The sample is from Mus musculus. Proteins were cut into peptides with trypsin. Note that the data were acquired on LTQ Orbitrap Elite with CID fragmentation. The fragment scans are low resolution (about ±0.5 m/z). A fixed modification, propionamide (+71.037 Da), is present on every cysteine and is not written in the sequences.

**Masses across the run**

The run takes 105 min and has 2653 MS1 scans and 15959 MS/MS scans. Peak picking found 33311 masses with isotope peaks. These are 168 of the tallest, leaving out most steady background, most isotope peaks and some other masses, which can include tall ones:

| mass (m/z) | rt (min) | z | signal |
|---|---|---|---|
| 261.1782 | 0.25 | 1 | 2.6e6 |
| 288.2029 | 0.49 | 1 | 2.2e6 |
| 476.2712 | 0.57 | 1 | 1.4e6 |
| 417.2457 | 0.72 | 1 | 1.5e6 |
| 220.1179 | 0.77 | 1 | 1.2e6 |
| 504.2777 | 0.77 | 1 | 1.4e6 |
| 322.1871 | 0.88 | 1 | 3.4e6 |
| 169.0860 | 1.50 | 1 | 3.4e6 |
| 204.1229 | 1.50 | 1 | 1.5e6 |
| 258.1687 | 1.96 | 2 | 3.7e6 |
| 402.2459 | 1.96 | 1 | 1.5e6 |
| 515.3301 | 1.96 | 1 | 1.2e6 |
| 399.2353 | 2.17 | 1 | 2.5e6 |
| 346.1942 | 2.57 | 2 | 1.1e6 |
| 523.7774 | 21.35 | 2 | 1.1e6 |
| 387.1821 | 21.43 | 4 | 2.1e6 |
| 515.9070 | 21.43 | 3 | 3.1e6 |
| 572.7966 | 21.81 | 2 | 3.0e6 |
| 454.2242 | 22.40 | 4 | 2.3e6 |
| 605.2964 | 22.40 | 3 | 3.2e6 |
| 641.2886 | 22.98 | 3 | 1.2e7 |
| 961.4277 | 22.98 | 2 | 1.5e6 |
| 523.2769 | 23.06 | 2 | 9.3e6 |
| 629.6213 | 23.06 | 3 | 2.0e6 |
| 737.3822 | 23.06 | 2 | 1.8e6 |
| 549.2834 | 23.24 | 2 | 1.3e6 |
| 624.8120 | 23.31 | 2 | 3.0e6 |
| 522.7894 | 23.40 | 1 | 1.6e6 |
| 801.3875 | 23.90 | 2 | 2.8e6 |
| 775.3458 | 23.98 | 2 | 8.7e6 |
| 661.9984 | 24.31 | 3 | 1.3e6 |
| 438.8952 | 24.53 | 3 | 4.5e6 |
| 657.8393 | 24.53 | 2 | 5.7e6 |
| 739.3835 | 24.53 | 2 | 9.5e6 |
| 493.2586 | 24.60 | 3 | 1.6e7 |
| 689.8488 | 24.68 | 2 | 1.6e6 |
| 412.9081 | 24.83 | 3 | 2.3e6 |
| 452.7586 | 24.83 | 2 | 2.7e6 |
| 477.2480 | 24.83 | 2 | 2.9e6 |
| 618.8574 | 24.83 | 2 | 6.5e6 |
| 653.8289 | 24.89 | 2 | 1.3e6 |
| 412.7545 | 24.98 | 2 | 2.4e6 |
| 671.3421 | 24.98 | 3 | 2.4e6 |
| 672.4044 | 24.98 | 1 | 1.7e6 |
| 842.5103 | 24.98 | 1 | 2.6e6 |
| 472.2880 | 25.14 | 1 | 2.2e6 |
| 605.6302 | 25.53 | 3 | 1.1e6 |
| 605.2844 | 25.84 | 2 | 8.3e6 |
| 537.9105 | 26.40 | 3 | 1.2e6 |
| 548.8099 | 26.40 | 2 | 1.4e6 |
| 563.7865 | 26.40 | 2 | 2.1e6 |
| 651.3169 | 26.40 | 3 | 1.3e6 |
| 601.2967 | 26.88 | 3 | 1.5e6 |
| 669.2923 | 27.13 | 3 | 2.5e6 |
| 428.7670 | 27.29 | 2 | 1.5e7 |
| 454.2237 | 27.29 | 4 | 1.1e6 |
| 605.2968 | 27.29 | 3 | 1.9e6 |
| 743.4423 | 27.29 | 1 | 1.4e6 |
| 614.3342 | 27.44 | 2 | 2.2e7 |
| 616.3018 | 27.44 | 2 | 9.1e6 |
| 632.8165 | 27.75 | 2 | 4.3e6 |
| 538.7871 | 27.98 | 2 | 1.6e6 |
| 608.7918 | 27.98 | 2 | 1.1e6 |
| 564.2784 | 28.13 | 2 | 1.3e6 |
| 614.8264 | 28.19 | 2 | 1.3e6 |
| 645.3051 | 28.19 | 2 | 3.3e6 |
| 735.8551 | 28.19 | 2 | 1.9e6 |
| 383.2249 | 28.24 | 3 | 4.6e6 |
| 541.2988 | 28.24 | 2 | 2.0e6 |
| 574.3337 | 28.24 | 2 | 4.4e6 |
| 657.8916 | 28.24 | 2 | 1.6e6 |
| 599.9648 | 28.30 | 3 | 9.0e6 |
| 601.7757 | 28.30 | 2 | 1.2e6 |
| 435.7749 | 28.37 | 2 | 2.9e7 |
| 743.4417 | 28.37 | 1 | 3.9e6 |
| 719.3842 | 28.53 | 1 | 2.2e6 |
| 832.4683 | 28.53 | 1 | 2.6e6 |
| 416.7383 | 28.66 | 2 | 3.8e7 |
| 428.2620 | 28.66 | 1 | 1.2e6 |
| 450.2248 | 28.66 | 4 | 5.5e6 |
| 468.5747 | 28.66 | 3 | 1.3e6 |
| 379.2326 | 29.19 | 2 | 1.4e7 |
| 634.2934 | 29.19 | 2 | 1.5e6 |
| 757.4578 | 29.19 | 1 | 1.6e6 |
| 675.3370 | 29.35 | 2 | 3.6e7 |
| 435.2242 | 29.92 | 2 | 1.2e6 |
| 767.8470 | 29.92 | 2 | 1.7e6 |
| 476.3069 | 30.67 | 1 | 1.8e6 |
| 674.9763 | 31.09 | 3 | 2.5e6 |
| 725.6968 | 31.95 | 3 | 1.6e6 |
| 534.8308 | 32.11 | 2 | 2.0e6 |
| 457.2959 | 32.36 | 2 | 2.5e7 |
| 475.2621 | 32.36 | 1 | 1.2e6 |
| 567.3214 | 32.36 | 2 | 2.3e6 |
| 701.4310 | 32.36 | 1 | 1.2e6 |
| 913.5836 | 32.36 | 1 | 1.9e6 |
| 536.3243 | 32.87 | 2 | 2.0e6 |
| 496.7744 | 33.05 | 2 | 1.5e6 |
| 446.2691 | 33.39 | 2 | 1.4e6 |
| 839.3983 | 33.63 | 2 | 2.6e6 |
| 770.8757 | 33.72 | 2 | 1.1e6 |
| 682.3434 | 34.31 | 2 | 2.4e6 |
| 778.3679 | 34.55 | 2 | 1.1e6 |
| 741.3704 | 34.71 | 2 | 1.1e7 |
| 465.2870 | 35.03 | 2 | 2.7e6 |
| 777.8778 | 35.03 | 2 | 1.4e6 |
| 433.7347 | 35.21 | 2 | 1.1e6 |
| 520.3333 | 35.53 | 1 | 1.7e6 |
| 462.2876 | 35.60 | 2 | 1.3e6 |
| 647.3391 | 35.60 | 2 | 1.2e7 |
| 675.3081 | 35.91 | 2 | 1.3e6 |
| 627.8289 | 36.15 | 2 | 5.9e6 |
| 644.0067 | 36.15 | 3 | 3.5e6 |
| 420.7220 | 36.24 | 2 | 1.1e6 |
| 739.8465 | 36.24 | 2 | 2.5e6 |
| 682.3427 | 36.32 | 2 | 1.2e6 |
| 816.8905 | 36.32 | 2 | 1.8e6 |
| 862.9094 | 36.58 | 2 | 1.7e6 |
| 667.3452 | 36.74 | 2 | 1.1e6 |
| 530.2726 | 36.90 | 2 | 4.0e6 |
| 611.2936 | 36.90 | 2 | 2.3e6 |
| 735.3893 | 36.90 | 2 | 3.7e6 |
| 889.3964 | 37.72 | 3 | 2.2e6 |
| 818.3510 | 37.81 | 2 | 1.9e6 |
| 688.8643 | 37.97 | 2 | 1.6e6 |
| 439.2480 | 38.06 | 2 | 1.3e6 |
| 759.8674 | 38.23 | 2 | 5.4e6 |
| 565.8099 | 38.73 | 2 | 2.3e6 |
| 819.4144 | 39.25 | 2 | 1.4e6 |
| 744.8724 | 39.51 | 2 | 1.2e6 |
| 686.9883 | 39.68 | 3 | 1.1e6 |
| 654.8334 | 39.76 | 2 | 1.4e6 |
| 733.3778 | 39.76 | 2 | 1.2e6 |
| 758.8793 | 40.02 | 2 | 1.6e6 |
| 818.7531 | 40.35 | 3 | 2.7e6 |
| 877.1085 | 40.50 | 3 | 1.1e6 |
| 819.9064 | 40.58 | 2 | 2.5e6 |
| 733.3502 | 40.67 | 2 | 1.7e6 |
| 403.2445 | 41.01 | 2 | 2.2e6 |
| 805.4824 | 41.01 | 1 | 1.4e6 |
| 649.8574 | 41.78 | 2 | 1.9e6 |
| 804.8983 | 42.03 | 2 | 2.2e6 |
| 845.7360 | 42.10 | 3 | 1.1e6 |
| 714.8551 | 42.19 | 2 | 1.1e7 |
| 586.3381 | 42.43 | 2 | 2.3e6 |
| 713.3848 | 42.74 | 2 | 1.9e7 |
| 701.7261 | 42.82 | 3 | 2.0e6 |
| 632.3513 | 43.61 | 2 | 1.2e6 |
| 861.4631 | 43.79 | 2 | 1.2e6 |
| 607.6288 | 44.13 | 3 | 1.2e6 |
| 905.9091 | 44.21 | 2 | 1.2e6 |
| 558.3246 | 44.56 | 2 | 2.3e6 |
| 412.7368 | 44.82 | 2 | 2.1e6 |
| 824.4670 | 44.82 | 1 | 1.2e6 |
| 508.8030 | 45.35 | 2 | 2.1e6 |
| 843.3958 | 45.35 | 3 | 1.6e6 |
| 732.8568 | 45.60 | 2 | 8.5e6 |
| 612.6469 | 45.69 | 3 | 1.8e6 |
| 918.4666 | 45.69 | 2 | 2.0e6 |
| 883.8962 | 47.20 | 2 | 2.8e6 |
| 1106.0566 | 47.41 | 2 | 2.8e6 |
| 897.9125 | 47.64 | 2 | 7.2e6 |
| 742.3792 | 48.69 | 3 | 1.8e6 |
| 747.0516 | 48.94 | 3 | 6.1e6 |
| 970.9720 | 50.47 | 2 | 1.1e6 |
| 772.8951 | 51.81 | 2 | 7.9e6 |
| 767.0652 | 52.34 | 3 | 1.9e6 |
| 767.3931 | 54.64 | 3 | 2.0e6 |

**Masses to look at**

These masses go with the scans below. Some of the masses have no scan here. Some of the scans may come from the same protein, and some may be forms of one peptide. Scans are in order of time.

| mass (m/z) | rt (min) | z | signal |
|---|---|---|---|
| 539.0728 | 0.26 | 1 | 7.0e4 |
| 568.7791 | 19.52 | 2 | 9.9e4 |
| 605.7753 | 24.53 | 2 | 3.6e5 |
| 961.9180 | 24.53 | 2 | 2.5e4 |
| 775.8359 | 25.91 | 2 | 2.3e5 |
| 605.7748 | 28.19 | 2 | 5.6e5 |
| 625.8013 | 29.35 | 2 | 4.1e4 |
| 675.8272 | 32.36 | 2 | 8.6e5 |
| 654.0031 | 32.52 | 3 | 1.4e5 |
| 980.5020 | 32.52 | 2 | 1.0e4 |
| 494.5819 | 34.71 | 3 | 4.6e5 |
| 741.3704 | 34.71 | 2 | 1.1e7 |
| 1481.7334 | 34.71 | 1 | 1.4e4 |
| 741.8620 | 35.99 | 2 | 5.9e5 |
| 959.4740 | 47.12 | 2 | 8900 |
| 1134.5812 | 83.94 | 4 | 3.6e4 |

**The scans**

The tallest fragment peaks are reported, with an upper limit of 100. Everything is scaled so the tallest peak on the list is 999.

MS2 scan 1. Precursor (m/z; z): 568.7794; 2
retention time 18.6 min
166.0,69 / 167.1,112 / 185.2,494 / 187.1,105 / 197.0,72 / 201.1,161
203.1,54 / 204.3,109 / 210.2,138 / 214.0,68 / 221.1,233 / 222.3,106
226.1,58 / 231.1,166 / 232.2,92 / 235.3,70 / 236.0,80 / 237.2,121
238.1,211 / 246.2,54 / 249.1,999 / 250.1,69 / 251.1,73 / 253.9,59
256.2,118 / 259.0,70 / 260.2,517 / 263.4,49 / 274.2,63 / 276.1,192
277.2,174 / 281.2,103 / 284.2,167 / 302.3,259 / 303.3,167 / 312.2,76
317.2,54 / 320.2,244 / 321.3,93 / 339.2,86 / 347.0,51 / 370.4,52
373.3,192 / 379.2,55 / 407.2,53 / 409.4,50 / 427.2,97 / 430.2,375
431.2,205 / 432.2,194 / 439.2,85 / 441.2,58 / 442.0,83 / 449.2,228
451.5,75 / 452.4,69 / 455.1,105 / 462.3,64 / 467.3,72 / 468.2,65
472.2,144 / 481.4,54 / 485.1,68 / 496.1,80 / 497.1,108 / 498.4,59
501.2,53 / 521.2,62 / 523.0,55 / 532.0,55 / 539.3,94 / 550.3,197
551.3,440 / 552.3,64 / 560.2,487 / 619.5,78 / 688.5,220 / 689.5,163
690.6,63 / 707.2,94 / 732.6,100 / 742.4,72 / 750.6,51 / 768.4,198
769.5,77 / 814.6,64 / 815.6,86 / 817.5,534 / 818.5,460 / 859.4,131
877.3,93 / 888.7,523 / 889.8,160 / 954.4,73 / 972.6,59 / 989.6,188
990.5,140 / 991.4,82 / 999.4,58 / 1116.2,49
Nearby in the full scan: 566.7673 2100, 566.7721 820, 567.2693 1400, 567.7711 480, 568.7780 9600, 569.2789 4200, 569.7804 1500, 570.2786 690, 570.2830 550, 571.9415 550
Peak annotations: y2 +LK = 260.2, y3 +L = 373.3, y4 +G = 430.2, y6 +EE = 688.5, y7 +E = 817.5, y7^2 = 409.4, y8 +A = 888.7, y9 +T = 989.6, b2 +M[Oxidation]T = 249.1, b3 +A = 320.2, b4 +E = 449.2, b6 +EE = 707.2, b8 +GL = 877.3, b2-H2O = 231.1, b8-H2O = 859.4, a2 = 221.1, precursor-H2O^2 = 560.2, y8 M+1 = 889.8
Putative peptide: M[Oxidation]TAEEEGLLK (0.99)
From: L-lactate dehydrogenase C chain (Ldhc, P00342)

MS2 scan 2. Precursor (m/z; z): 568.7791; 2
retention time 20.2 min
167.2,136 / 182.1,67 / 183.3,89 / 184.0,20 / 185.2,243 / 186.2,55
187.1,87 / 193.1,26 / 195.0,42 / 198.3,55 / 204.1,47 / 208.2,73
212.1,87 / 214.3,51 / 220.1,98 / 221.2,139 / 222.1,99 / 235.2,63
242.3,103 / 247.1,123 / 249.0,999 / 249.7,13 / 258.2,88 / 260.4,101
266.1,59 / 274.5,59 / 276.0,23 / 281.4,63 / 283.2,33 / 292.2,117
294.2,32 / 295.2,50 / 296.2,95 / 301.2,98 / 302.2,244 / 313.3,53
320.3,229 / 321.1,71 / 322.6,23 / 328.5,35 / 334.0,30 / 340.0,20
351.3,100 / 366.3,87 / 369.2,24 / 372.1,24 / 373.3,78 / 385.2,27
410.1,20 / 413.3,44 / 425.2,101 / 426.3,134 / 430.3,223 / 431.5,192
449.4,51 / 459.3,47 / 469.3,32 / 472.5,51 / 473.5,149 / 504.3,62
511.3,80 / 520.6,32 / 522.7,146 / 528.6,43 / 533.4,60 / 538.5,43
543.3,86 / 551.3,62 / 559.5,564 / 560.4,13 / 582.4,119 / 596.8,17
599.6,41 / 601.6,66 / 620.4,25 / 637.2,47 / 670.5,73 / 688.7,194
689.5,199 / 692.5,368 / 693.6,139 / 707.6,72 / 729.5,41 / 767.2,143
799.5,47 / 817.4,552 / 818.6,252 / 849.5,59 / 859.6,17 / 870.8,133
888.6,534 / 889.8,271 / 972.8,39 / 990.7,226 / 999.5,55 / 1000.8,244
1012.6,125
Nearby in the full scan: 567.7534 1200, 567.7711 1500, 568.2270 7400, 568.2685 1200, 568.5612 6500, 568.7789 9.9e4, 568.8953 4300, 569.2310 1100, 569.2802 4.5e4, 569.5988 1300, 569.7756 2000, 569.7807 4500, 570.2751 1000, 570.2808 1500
The same precursor as scan 1, but 2 min later. Recurring here: scan 1's b3, b4, y2, y3, y4, y6, y7 and y8.
Peak annotations: y2 +LK = 260.4, y3 +L = 373.3, y4 +G = 430.3, y5 +E = 559.5, y6 +E = 688.7, y7 +E = 817.4, y8 +A = 888.6, b2 +M[Oxidation]T = 249.0, b3 +A = 320.3, b4 +E = 449.4, b9 = 990.7, y2-H2O = 242.3, y6-H2O = 670.5, y7-H2O = 799.5, b3-H2O = 302.2, b6-H2O = 689.5, a2 = 221.2, a3 = 292.2, y7 M+1 = 818.6, y8 M+1 = 889.8
Putative peptide: M[Oxidation]TAEEEGLLK (0.99)
From: L-lactate dehydrogenase C chain (Ldhc, P00342)

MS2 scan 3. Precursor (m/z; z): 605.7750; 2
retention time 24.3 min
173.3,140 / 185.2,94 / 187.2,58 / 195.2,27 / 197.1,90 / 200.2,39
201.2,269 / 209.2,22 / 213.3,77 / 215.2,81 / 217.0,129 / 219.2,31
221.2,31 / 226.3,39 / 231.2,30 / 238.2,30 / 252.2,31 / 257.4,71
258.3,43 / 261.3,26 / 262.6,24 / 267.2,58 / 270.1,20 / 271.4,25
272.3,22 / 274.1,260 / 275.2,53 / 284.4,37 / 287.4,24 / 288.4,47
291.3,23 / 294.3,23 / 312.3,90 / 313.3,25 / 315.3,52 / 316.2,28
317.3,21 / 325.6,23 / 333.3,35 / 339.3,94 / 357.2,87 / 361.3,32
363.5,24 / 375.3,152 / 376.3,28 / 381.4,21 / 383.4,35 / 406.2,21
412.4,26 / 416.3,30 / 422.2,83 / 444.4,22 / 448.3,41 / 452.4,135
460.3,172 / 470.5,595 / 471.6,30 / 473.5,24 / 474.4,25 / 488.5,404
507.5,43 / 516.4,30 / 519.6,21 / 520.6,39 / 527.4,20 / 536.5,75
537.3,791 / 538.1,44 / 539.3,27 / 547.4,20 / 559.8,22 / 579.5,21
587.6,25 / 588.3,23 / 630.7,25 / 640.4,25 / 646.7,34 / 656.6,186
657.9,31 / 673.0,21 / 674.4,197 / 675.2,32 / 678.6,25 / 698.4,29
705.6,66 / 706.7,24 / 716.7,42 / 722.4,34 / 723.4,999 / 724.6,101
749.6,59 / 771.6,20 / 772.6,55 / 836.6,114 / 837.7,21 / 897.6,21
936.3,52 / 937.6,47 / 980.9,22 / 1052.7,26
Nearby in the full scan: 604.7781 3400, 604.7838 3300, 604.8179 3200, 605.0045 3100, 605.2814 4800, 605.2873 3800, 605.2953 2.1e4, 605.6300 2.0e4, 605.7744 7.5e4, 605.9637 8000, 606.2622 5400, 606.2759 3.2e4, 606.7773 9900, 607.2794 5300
Peak annotations: y2 +QK = 275.2, y3 +M[Oxidation] = 422.2, y4 +N[Deamidated] = 537.3, y5 +W = 723.4, y6 +L = 836.6, b3 +SAD = 274.1, b4 +T = 375.3, b6 +LW = 674.4, b4-H2O = 357.2, a5 or y7-H2O^2 = 460.3, b4 M+1 = 376.3, y4 M+1 = 538.1, b6 M+1 = 675.2, y5 M+1 = 724.6, y6 M+1 = 837.7
Putative peptide: SADTLWN[Deamidated]M[Oxidation]QK (0.98)
From: L-lactate dehydrogenase C chain (Ldhc, P00342)

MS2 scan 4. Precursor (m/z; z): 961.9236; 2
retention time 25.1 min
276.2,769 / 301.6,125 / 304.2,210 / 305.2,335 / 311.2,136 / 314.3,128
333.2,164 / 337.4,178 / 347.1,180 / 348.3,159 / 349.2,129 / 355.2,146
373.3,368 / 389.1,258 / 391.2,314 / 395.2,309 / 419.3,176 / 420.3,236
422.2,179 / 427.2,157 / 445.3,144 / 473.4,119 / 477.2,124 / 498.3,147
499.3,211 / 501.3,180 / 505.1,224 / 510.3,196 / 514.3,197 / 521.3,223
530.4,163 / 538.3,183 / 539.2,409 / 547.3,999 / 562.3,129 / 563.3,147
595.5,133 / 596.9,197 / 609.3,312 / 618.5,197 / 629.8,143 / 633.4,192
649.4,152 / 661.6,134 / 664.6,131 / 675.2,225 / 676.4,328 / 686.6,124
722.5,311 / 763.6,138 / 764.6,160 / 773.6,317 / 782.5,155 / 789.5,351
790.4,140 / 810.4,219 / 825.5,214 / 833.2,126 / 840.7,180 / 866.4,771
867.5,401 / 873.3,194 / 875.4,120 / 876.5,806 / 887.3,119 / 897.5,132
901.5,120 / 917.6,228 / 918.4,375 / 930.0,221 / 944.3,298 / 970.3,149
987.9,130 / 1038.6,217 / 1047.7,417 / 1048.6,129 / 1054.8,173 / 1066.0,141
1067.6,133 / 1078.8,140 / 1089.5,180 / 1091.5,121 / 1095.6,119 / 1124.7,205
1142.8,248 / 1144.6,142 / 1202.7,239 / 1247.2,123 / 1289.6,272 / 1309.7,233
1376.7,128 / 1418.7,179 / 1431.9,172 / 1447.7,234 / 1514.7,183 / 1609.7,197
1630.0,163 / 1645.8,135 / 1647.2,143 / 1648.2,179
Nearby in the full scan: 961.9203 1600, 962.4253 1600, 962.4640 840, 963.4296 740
Peak annotations: y2 +EK = 276.2, y3 +D = 391.2, y4 +R = 547.3, y5 +E = 676.4, y6 +L = 789.5, y7 +E = 918.4, y8 +E = 1047.7, y10 +M[Oxidation]D = 1309.7, y13 +N[Deamidated]QG = 1609.7, y15^2 +AI = 897.5, b3 +EAI = 314.3, b8 = 876.5, b12 = 1376.7, y3-H2O = 373.3, y7-NH3 = 901.5, y9-H2O = 1144.6, b13-H2O = 1514.7, y6 M+1 = 790.4, y8 M+1 = 1048.6
Putative peptide: EAIN[Deamidated]QGM[Oxidation]DEELERDEK (0.55) or EAINQ[Deamidated]GM[Oxidation]DEELERDEK (0.30) or EAINQGM[Oxidation]DEELERDEK at M+1 (0.10)
From: Pyruvate dehydrogenase E1 component subunit beta, mitochondrial (Pdhb, Q9D051)

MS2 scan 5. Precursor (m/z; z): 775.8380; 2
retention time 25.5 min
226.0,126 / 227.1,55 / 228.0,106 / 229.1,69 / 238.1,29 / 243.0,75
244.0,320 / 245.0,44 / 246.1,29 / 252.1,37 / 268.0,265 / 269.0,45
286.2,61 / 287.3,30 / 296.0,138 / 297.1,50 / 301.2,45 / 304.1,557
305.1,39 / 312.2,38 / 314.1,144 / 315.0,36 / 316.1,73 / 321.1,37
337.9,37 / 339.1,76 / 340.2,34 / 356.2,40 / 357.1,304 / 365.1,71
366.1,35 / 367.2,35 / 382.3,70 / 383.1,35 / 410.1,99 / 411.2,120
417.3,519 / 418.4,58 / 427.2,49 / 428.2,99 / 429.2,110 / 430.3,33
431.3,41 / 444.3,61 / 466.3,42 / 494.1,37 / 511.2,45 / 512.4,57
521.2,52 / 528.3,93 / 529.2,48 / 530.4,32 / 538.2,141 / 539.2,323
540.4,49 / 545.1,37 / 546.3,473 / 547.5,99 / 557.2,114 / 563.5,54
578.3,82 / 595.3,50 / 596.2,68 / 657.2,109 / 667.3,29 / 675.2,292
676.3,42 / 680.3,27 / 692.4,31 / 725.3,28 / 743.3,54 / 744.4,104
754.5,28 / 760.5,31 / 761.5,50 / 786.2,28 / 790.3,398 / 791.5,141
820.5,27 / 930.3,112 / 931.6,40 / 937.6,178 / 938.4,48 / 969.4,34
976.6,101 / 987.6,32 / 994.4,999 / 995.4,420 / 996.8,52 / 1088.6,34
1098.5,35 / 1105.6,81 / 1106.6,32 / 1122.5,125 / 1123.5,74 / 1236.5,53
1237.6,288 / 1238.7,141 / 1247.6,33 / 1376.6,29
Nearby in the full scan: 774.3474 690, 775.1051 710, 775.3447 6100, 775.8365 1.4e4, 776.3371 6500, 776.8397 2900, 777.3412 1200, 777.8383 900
Peak annotations: y2 +ER = 304.1, y3 +L = 417.3, y4 +E = 546.3, y5 +E = 675.2, y6 +D = 790.3, y7 +M[Oxidation] = 937.6, y8 +G = 994.4, y10 +NQ[Deamidated] = 1237.6, b3 +EAI = 314.1, b4 +N = 428.2, b5 +Q[Deamidated] = 557.2, b11 = 1247.6, b12 +E = 1376.6, y4-H2O = 528.3, y5-H2O = 657.2, b3-H2O = 296.0, b4-H2O = 410.1, b4-NH3 = 411.2, b5-H2O = 539.2, b6-H2O = 596.2, b7-H2O = 743.3, b7-NH3 = 744.4, y3 M+1 = 418.4, y4 M+1 = 547.5, y5 M+1 = 676.3, y6 M+1 = 791.5, y7 M+1 = 938.4, y8 M+1 = 995.4, y10 M+1 = 1238.7
Putative peptide: EAINQ[Deamidated]GM[Oxidation]DEELER (0.50) or EAIN[Deamidated]QGM[Oxidation]DEELER (0.45)
The peaks do not settle the modification site.
From: Pyruvate dehydrogenase E1 component subunit beta, mitochondrial (Pdhb, Q9D051)

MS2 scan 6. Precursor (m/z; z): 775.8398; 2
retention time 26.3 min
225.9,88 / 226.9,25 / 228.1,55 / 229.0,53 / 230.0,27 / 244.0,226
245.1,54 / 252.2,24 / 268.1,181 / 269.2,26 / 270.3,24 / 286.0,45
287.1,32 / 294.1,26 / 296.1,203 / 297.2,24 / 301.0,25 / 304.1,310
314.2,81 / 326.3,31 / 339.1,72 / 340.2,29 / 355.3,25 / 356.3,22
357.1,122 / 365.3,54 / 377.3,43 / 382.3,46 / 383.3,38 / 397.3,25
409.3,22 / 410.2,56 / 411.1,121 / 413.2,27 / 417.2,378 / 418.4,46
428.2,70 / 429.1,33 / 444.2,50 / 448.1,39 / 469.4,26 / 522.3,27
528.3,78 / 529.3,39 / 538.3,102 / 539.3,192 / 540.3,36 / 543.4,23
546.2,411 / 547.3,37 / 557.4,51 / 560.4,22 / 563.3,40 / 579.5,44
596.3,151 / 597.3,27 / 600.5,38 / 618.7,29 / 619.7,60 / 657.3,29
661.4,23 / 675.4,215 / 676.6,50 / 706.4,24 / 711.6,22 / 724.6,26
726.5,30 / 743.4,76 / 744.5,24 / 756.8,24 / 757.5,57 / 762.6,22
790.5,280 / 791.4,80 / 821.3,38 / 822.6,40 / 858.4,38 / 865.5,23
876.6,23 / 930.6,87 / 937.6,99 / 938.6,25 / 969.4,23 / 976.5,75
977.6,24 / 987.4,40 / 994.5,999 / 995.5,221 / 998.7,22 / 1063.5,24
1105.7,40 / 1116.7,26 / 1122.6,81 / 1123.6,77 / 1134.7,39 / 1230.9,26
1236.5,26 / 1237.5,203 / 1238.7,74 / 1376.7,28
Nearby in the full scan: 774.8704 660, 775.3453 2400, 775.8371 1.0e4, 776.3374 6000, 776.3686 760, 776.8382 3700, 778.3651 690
Peak annotations: y2 +ER = 304.1, y3 +L = 417.2, y4 +E = 546.2, y5 +E = 675.4, y6 +D = 790.5, y7 +M[Oxidation] = 937.6, y8 +G = 994.5, y10 +NQ[Deamidated] = 1237.5, b3 +EAI = 314.2, b4 +N = 428.2, y4-H2O = 528.3, y8-H2O = 976.5, b3-H2O = 296.1, b4-H2O = 410.2, b4-NH3 = 411.1, b5-H2O = 539.3, b6-H2O = 596.3, b7-H2O = 743.4, b8-H2O = 858.4, b9-H2O = 987.4, y4 M+1 = 547.3, y5 M+1 = 676.6, b7-H2O M+1 = 744.5, y6 M+1 = 791.4, y7 M+1 = 938.6, y8-H2O M+1 = 977.6, y8 M+1 = 995.5
Putative peptide: EAINQ[Deamidated]GM[Oxidation]DEELER (0.75) or EAIN[Deamidated]QGM[Oxidation]DEELER (0.20)
The peaks do not settle the modification site.
From: Pyruvate dehydrogenase E1 component subunit beta, mitochondrial (Pdhb, Q9D051)

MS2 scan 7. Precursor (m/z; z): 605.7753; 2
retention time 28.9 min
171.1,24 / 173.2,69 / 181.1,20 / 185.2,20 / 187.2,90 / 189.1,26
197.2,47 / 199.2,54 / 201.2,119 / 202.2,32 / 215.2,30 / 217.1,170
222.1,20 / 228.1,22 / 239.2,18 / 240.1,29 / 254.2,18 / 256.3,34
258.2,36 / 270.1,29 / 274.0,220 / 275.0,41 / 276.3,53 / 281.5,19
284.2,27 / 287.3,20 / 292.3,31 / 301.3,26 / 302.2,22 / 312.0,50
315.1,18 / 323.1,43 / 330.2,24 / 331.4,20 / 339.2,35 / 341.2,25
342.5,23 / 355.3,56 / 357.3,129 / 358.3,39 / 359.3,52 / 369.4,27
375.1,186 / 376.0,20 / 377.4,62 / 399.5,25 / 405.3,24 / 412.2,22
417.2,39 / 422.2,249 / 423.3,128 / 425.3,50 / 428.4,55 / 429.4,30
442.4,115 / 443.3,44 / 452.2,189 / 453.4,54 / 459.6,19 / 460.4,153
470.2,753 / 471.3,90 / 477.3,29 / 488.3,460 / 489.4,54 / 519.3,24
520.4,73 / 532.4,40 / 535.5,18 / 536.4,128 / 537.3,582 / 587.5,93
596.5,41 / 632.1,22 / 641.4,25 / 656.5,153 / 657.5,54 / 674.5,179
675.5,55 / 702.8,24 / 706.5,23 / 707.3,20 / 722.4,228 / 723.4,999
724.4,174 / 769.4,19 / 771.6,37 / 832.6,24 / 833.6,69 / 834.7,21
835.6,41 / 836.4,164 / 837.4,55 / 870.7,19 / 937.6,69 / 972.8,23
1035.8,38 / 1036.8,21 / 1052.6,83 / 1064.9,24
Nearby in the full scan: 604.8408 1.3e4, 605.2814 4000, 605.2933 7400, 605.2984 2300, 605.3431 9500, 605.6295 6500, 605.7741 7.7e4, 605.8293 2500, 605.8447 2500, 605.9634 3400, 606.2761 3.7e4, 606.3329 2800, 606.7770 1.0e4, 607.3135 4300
Same precursor as scan 3, but 5 min later. The peaks in common include scan 3's b3, b4, b6, y3, y4, y5 and y6.
Peak annotations: y3 +M[Oxidation]QK = 422.2, y4 +N[Deamidated] = 537.3, y5 +W = 723.4, y6 +L = 836.4, y8 +DT = 1052.6, b3 +SAD = 274.0, b4 +T = 375.1, b5 +L = 488.3, b6 +W = 674.5, y2-NH3 = 258.2, b4-H2O = 357.3, b5-H2O = 470.2, b6-H2O = 656.5, b4-H2O M+1 = 358.3, b4 M+1 = 376.0, b5-H2O M+1 = 471.3, b5 M+1 = 489.4, b6-H2O M+1 = 657.5, b6 M+1 = 675.5, y5 M+1 = 724.4, y6 M+1 = 837.4
Putative peptide: SADTLWN[Deamidated]M[Oxidation]QK (0.55) or SADTLWNM[Oxidation]Q[Deamidated]K (0.40)
The peaks do not settle the modification site.
From: L-lactate dehydrogenase C chain (Ldhc, P00342)

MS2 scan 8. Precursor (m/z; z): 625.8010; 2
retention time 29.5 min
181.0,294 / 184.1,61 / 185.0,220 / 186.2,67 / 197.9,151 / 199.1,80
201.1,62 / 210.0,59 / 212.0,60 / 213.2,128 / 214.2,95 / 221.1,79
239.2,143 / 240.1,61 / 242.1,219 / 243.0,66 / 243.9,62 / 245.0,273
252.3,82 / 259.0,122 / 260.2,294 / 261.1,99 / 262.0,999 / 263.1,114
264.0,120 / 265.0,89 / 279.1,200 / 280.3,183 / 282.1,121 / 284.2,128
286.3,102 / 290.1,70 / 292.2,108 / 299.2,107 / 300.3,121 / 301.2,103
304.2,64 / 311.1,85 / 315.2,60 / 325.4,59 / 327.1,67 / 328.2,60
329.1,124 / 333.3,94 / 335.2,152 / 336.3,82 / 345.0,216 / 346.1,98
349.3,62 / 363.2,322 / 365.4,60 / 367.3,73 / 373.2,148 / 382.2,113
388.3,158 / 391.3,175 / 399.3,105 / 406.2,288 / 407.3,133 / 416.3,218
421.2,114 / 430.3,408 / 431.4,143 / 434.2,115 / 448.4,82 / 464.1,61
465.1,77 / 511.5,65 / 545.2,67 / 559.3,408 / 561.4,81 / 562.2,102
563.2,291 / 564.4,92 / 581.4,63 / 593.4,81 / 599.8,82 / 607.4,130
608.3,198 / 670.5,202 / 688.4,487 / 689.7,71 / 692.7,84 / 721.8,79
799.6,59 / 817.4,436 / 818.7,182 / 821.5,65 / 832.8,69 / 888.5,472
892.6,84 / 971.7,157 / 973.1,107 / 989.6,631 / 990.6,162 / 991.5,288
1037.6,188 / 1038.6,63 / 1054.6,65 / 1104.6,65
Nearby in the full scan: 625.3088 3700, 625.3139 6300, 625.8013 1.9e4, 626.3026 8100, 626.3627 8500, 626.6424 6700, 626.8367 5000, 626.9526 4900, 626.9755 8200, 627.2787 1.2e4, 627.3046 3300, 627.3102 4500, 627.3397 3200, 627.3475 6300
Relative to scan 1, the neutral mass is about 114.04 Da heavier. The peaks in common include that scan's y2, y3, y4, y6, y7, y8 and y9. Shifted by that mass: that scan's b2 to 363.2 (b3 here), b3 to 434.2 (b4 here), b4 to 563.2 (b5 here), b8 to 991.5 (b9 here).
Peak annotations: y2 +LK = 260.2, y3 +L = 373.2, y4 +G = 430.3, y5 +E = 559.3, y6 +E = 688.4, y7 +E = 817.4, y8 +A = 888.5, y9 +T = 989.6, b2 +NM[Oxidation] = 262.0, b3 +T = 363.2, b4 +A = 434.2, b5 +E = 563.2, b9 = 991.5, b10 +L = 1104.6, y7-H2O = 799.6, b2-NH3 = 245.0, b4-H2O = 416.3, b5-H2O = 545.2, a3 = 335.2, a4 = 406.2, y4 M+1 = 431.4, y9 M+1 = 990.6
Putative peptide: NM[Oxidation]TAEEEGLLK (0.99)
From: L-lactate dehydrogenase C chain (Ldhc, P00342)

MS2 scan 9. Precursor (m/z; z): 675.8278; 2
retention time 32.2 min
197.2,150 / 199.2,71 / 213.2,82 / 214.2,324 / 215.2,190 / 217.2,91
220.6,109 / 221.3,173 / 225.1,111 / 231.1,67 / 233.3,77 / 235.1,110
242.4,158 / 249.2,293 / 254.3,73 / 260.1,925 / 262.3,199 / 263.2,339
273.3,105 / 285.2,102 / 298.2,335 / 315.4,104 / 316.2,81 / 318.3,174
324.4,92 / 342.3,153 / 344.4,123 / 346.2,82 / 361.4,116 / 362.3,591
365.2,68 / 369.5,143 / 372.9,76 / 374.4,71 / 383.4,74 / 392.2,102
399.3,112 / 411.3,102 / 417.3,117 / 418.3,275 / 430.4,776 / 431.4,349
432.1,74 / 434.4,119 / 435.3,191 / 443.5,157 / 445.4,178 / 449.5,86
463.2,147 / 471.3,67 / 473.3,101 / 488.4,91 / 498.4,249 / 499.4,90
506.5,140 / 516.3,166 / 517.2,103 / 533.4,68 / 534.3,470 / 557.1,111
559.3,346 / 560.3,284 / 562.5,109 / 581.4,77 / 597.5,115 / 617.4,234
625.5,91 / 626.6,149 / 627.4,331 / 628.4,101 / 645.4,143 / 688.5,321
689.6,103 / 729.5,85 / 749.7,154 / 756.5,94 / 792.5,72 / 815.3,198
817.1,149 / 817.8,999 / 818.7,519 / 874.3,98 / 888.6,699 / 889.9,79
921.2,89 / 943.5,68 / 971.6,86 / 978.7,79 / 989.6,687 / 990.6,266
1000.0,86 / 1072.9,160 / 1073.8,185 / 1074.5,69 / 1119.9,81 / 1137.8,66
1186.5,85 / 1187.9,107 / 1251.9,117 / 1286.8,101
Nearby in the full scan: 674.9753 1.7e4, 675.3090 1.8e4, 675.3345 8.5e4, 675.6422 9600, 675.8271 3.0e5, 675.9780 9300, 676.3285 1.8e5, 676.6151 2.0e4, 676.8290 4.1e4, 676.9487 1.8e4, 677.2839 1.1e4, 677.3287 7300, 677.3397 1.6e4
Compared with scan 8, the neutral mass is about 100.05 Da heavier. The peaks in common include that scan's y4, y5, y6, y8 and y9. Shifted by that mass: that scan's b2 to 362.3 (b3 here), b3 to 463.2 (b4 here), b4 to 534.3 (b5 here).
Peak annotations: y4 = 430.4, y5 +E = 559.3, y6 +E = 688.5, y8 +AE = 888.6, y9 +T = 989.6, y11^2 +N[Deamidated]M[Oxidation] = 626.6, b2 +VN[Deamidated] = 215.2, b3 +M[Oxidation] = 362.3, b4 +T = 463.2, b5 +A = 534.3, b7 +EE = 792.5, y2-H2O = 242.4, y9-H2O = 971.6, b2-H2O = 197.2, b5-H2O = 516.3, b6-H2O = 645.4, a4 = 435.3, y6 M+1 = 689.6, y9 M+1 = 990.6
Putative peptide: VN[Deamidated]M[Oxidation]TAEEEGLLK (0.95)
From: L-lactate dehydrogenase C chain (Ldhc, P00342)

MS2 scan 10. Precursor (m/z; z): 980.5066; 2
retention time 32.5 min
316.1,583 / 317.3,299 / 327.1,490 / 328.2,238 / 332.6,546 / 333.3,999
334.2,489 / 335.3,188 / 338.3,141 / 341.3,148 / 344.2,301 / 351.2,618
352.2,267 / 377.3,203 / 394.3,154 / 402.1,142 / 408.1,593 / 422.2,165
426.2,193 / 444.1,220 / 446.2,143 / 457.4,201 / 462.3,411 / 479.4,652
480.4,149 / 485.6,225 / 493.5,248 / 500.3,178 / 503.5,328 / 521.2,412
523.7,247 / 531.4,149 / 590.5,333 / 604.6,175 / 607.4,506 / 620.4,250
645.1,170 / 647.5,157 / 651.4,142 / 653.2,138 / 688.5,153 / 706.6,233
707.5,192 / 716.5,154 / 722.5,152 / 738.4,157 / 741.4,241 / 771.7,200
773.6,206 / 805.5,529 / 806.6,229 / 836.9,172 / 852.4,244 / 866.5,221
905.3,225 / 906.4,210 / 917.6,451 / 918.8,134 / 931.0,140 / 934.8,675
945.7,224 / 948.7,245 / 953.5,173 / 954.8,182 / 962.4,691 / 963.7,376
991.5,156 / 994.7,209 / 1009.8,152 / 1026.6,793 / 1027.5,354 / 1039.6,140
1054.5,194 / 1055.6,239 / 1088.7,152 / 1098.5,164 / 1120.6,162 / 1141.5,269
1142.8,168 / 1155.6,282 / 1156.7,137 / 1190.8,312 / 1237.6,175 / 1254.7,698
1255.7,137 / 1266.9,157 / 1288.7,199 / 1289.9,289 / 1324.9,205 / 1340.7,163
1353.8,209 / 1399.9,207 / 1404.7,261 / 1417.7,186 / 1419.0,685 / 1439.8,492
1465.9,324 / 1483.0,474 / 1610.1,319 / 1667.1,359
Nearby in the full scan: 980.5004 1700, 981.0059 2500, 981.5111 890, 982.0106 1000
Peak annotations: y4 = 521.2, y5 +V = 620.4, y8^2 +GYE = 485.6, y9 +G = 1026.6, y10 +E = 1155.6, y11 +V = 1254.7, y12 +V = 1353.8, y13^2 +Q = 741.4, y14 +K = 1610.1, b3 +NVH = 351.2, b4 +K = 479.4, b5 +Q = 607.4, b7 +VV = 805.5, b9 +EG = 991.5, b12 +GYE = 1340.7, b13 +V = 1439.8, b15 +LN = 1667.1, y11-NH3 = 1237.6, b3-H2O = 333.3, b4-NH3 = 462.3, b5-NH3 = 590.5, b6-H2O = 688.5, b8-NH3 = 917.6, b4 M+1 = 480.4, b7 M+1 = 806.6, b8-NH3 M+1 = 918.8, y9 M+1 = 1027.5, y10 M+1 = 1156.7, y11 M+1 = 1255.7
Putative peptide: NVHKQVVEGGYEVLNM[Oxidation]K (0.99)
From: L-lactate dehydrogenase C chain (Ldhc, P00342)

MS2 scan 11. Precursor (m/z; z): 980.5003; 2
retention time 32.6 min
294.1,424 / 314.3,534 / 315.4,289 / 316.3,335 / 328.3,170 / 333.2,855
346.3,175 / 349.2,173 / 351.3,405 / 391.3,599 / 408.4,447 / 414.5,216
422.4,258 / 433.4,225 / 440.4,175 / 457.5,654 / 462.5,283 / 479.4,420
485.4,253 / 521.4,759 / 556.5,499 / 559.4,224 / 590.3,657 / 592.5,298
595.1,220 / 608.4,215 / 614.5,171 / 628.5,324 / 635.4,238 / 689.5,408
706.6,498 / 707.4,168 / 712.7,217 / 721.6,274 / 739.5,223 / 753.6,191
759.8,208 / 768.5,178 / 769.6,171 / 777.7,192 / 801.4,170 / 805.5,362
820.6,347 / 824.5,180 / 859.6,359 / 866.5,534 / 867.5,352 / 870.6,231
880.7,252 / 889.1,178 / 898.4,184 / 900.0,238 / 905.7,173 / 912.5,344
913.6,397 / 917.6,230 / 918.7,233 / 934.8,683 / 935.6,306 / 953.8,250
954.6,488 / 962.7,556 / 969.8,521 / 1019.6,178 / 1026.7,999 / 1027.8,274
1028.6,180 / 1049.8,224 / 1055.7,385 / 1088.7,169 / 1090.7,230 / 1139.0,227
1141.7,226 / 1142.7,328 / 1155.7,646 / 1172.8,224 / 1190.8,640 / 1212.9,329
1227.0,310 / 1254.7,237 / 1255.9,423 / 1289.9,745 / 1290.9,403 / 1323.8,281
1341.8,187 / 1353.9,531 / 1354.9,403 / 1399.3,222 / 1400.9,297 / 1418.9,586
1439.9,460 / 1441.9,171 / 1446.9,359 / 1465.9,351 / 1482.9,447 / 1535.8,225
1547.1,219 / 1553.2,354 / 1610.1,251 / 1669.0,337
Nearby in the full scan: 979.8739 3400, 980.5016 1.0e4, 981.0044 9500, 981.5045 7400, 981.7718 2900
The same precursor as scan 10 and at about the same time. Recurring here: that scan's b13, y4, y8^2, y9, y10, y11, y12 and y14.
Peak annotations: y2 +M[Oxidation]K = 294.1, y3 +N = 408.4, y4 +L = 521.4, y7 +YEV = 912.5, y8 +G = 969.8, y8^2 = 485.4, y9 +G = 1026.7, y10 +E = 1155.7, y11 +V = 1254.7, y12 +V = 1353.9, y14 +KQ = 1610.1, b3 +NVH = 351.3, b4 +K = 479.4, b6 +QV = 706.6, b7 +V = 805.5, b8 +E = 934.8, b13 = 1439.9, b14 +L = 1553.2, b4-NH3 = 462.5, b6-NH3 = 689.5, b8-NH3 = 917.6, b12-NH3 = 1323.8, b6 M+1 = 707.4, b8 M+1 = 935.6, y9 M+1 = 1027.8, y12 M+1 = 1354.9
Putative peptide: NVHKQVVEGGYEVLNM[Oxidation]K (0.99)
From: L-lactate dehydrogenase C chain (Ldhc, P00342)

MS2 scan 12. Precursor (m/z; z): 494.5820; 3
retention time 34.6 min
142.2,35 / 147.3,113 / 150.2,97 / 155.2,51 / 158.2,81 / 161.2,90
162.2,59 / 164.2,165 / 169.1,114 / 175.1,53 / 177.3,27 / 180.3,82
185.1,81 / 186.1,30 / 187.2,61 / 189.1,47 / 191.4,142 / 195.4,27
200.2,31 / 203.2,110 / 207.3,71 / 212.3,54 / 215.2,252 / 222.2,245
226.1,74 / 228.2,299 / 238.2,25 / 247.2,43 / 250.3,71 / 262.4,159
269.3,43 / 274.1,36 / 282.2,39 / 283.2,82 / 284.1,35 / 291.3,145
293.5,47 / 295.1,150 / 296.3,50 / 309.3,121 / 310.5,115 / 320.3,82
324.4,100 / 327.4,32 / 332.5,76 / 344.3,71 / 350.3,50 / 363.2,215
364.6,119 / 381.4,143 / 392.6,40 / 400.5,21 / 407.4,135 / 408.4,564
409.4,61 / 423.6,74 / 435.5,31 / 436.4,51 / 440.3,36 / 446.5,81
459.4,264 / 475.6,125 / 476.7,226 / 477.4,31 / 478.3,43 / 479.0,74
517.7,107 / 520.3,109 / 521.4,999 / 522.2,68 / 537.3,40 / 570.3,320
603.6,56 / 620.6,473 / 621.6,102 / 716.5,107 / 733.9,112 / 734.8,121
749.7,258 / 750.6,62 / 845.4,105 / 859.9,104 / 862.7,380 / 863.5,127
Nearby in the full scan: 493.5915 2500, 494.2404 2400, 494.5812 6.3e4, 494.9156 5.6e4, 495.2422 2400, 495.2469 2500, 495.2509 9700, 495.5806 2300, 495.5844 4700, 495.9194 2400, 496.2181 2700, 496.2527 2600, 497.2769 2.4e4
Against scan 11, the neutral mass is about 478.26 Da lighter. The peaks in common include scan 11's y3 and y4. Moved by the same mass: scan 11's b6 to 228.2 (b2 here), b7 to 327.4 (b3 here).
Peak annotations: y1 +K = 147.3, y3 +NM[Oxidation] = 408.4, y4 +L = 521.4, y5 +V = 620.6, y6 +E = 749.7, b2 +QV = 228.2, b3 +V = 327.4, b8 = 862.7, y3 M+1 = 409.4, y4 M+1 = 522.2, y5 M+1 = 621.6, y6 M+1 = 750.6, b8 M+1 = 863.5
Putative peptide: QVVEGGYEVLNM[Oxidation]K (0.90)
From: L-lactate dehydrogenase C chain (Ldhc, P00342)

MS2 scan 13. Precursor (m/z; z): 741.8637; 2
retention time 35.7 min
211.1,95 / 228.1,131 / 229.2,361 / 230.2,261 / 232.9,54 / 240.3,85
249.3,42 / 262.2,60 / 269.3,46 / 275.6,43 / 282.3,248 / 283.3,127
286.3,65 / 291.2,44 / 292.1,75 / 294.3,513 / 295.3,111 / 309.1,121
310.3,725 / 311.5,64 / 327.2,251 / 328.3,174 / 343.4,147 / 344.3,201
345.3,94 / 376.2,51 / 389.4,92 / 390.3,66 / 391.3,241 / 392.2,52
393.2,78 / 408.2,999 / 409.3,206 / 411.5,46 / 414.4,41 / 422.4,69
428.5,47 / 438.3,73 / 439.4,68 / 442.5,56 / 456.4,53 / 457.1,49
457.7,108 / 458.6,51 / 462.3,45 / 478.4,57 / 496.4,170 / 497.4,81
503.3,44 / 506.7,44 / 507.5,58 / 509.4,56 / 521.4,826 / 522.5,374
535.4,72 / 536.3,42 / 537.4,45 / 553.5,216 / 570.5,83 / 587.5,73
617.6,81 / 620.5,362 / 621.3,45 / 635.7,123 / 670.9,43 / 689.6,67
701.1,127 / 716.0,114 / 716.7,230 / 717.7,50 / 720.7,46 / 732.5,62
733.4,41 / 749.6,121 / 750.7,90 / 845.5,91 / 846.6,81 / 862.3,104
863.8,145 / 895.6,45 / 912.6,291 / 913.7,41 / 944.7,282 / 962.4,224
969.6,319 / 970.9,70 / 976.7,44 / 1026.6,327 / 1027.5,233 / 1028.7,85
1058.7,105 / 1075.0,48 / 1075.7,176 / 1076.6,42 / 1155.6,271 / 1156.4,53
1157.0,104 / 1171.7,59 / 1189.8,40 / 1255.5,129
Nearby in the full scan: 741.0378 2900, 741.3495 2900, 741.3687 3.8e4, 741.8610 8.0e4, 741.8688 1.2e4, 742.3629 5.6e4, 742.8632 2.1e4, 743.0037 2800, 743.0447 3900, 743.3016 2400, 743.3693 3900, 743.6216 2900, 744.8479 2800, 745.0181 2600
Peak annotations: y2 +M[Oxidation]K = 294.3, y3 +N = 408.2, y4 +L = 521.4, y5 +V = 620.5, y6 +E = 749.6, y7 +Y = 912.6, y8 +G = 969.6, y9 +G = 1026.6, y10 +E = 1155.6, b2 +Q[Deamidated]V = 229.2, b3 +V = 328.3, b10 = 1075.7, b11 +N = 1189.8, y3-NH3 = 391.3, y4-H2O = 503.3, y6-NH3 = 732.5, y7-NH3 = 895.6, b2-H2O = 211.1, b3-H2O = 310.3, b5-H2O = 496.4, b8-H2O = 845.5, b10-NH3 = 1058.7, b11-H2O = 1171.7, y3-NH3 M+1 = 392.2, y3 M+1 = 409.3, y4 M+1 = 522.5, y5 M+1 = 621.3, y7 M+1 = 913.7, y9 M+1 = 1027.5, b10 M+1 = 1076.6, y10 M+1 = 1156.4
Putative peptide: Q[Deamidated]VVEGGYEVLNM[Oxidation]K (0.25) or QVVEGGYEVLN[Deamidated]M[Oxidation]K (0.05) or something unlisted (0.70)
The peaks do not settle the modification site.
From: L-lactate dehydrogenase C chain (Ldhc, P00342), if the peptide is right

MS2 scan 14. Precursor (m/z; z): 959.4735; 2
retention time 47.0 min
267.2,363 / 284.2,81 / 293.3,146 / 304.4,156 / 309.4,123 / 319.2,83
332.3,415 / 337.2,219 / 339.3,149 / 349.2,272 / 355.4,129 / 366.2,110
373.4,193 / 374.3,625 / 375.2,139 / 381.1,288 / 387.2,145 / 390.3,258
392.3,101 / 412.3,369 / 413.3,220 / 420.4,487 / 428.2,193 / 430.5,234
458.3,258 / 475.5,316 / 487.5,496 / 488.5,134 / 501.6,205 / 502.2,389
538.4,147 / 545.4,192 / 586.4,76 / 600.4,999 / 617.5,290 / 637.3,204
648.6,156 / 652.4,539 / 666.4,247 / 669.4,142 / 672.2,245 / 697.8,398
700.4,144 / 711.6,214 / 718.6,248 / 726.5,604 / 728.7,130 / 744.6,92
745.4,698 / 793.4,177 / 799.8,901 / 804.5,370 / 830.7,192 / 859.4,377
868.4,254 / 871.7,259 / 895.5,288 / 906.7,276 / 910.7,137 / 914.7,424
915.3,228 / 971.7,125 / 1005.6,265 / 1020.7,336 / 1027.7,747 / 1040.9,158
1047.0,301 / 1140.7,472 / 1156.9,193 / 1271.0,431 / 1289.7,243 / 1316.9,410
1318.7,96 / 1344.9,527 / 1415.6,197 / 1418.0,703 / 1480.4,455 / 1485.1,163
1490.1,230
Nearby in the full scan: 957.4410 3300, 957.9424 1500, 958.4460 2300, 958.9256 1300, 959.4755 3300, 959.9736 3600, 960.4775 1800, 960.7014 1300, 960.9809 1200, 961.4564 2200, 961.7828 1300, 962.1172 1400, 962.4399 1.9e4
Peak annotations: y3 +LNK = 374.3, y4 +L = 487.5, y5 +L = 600.4, y6 +Q = 728.7, y7 +A = 799.8, y8 +D = 914.7, y9 +I = 1027.7, y10 +E = 1156.9, y11 +N = 1271.0, y12 +M[Oxidation] = 1418.0, b4 = 430.5, b5 +A = 501.6, b6 +M[Oxidation] = 648.6, b12 = 1318.7, y6-NH3 = 711.6, b3-H2O = 284.2, b4-H2O = 412.3, y3 M+1 = 375.2, y4 M+1 = 488.5
Putative peptide: GPM[Oxidation]QAM[Oxidation]NEIDAQLLLNK (0.99)
From: Equatorin (Eqtn, Q9D9V2)

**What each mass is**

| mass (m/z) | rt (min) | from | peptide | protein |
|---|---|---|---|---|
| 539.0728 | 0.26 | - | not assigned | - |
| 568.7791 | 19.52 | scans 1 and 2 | M[Oxidation]TAEEEGLLK | Ldhc |
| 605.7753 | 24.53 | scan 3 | SADTLWN[Deamidated]M[Oxidation]QK | Ldhc |
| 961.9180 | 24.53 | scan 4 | EAIN[Deamidated]QGM[Oxidation]DEELERDEK (modification uncertain) | Pdhb |
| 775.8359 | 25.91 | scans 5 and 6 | EAINQ[Deamidated]GM[Oxidation]DEELER (site uncertain) | Pdhb |
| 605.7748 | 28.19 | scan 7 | SADTLWN[Deamidated]M[Oxidation]QK (site uncertain) | Ldhc |
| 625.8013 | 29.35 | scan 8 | NM[Oxidation]TAEEEGLLK | Ldhc |
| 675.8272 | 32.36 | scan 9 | VN[Deamidated]M[Oxidation]TAEEEGLLK | Ldhc |
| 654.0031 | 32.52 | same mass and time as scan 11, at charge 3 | NVHKQVVEGGYEVLNM[Oxidation]K | Ldhc |
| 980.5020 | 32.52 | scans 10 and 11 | NVHKQVVEGGYEVLNM[Oxidation]K | Ldhc |
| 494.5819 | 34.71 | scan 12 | QVVEGGYEVLNM[Oxidation]K | Ldhc |
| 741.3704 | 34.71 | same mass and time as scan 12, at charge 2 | QVVEGGYEVLNM[Oxidation]K | Ldhc |
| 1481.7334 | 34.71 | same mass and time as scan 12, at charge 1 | QVVEGGYEVLNM[Oxidation]K | Ldhc |
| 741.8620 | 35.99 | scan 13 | Q[Deamidated]VVEGGYEVLNM[Oxidation]K (only a guess) | Ldhc, if the peptide is right |
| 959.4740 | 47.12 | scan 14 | GPM[Oxidation]QAM[Oxidation]NEIDAQLLLNK | Eqtn |
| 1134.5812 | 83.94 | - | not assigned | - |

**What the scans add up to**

- Scans 1, 2, 3, 7, 8, 9, 10, 11 and 12: 6 peptides of L-lactate dehydrogenase C chain (Ldhc, P00342). These scans cover residues 229-245, 306-317 and 319-328 of its 332 residues. Scan 13 may belong here too.
- Scans 4, 5 and 6: 2 peptides of Pyruvate dehydrogenase E1 component subunit beta, mitochondrial (Pdhb, Q9D051). These scans cover residues 37-52 of its 359 residues.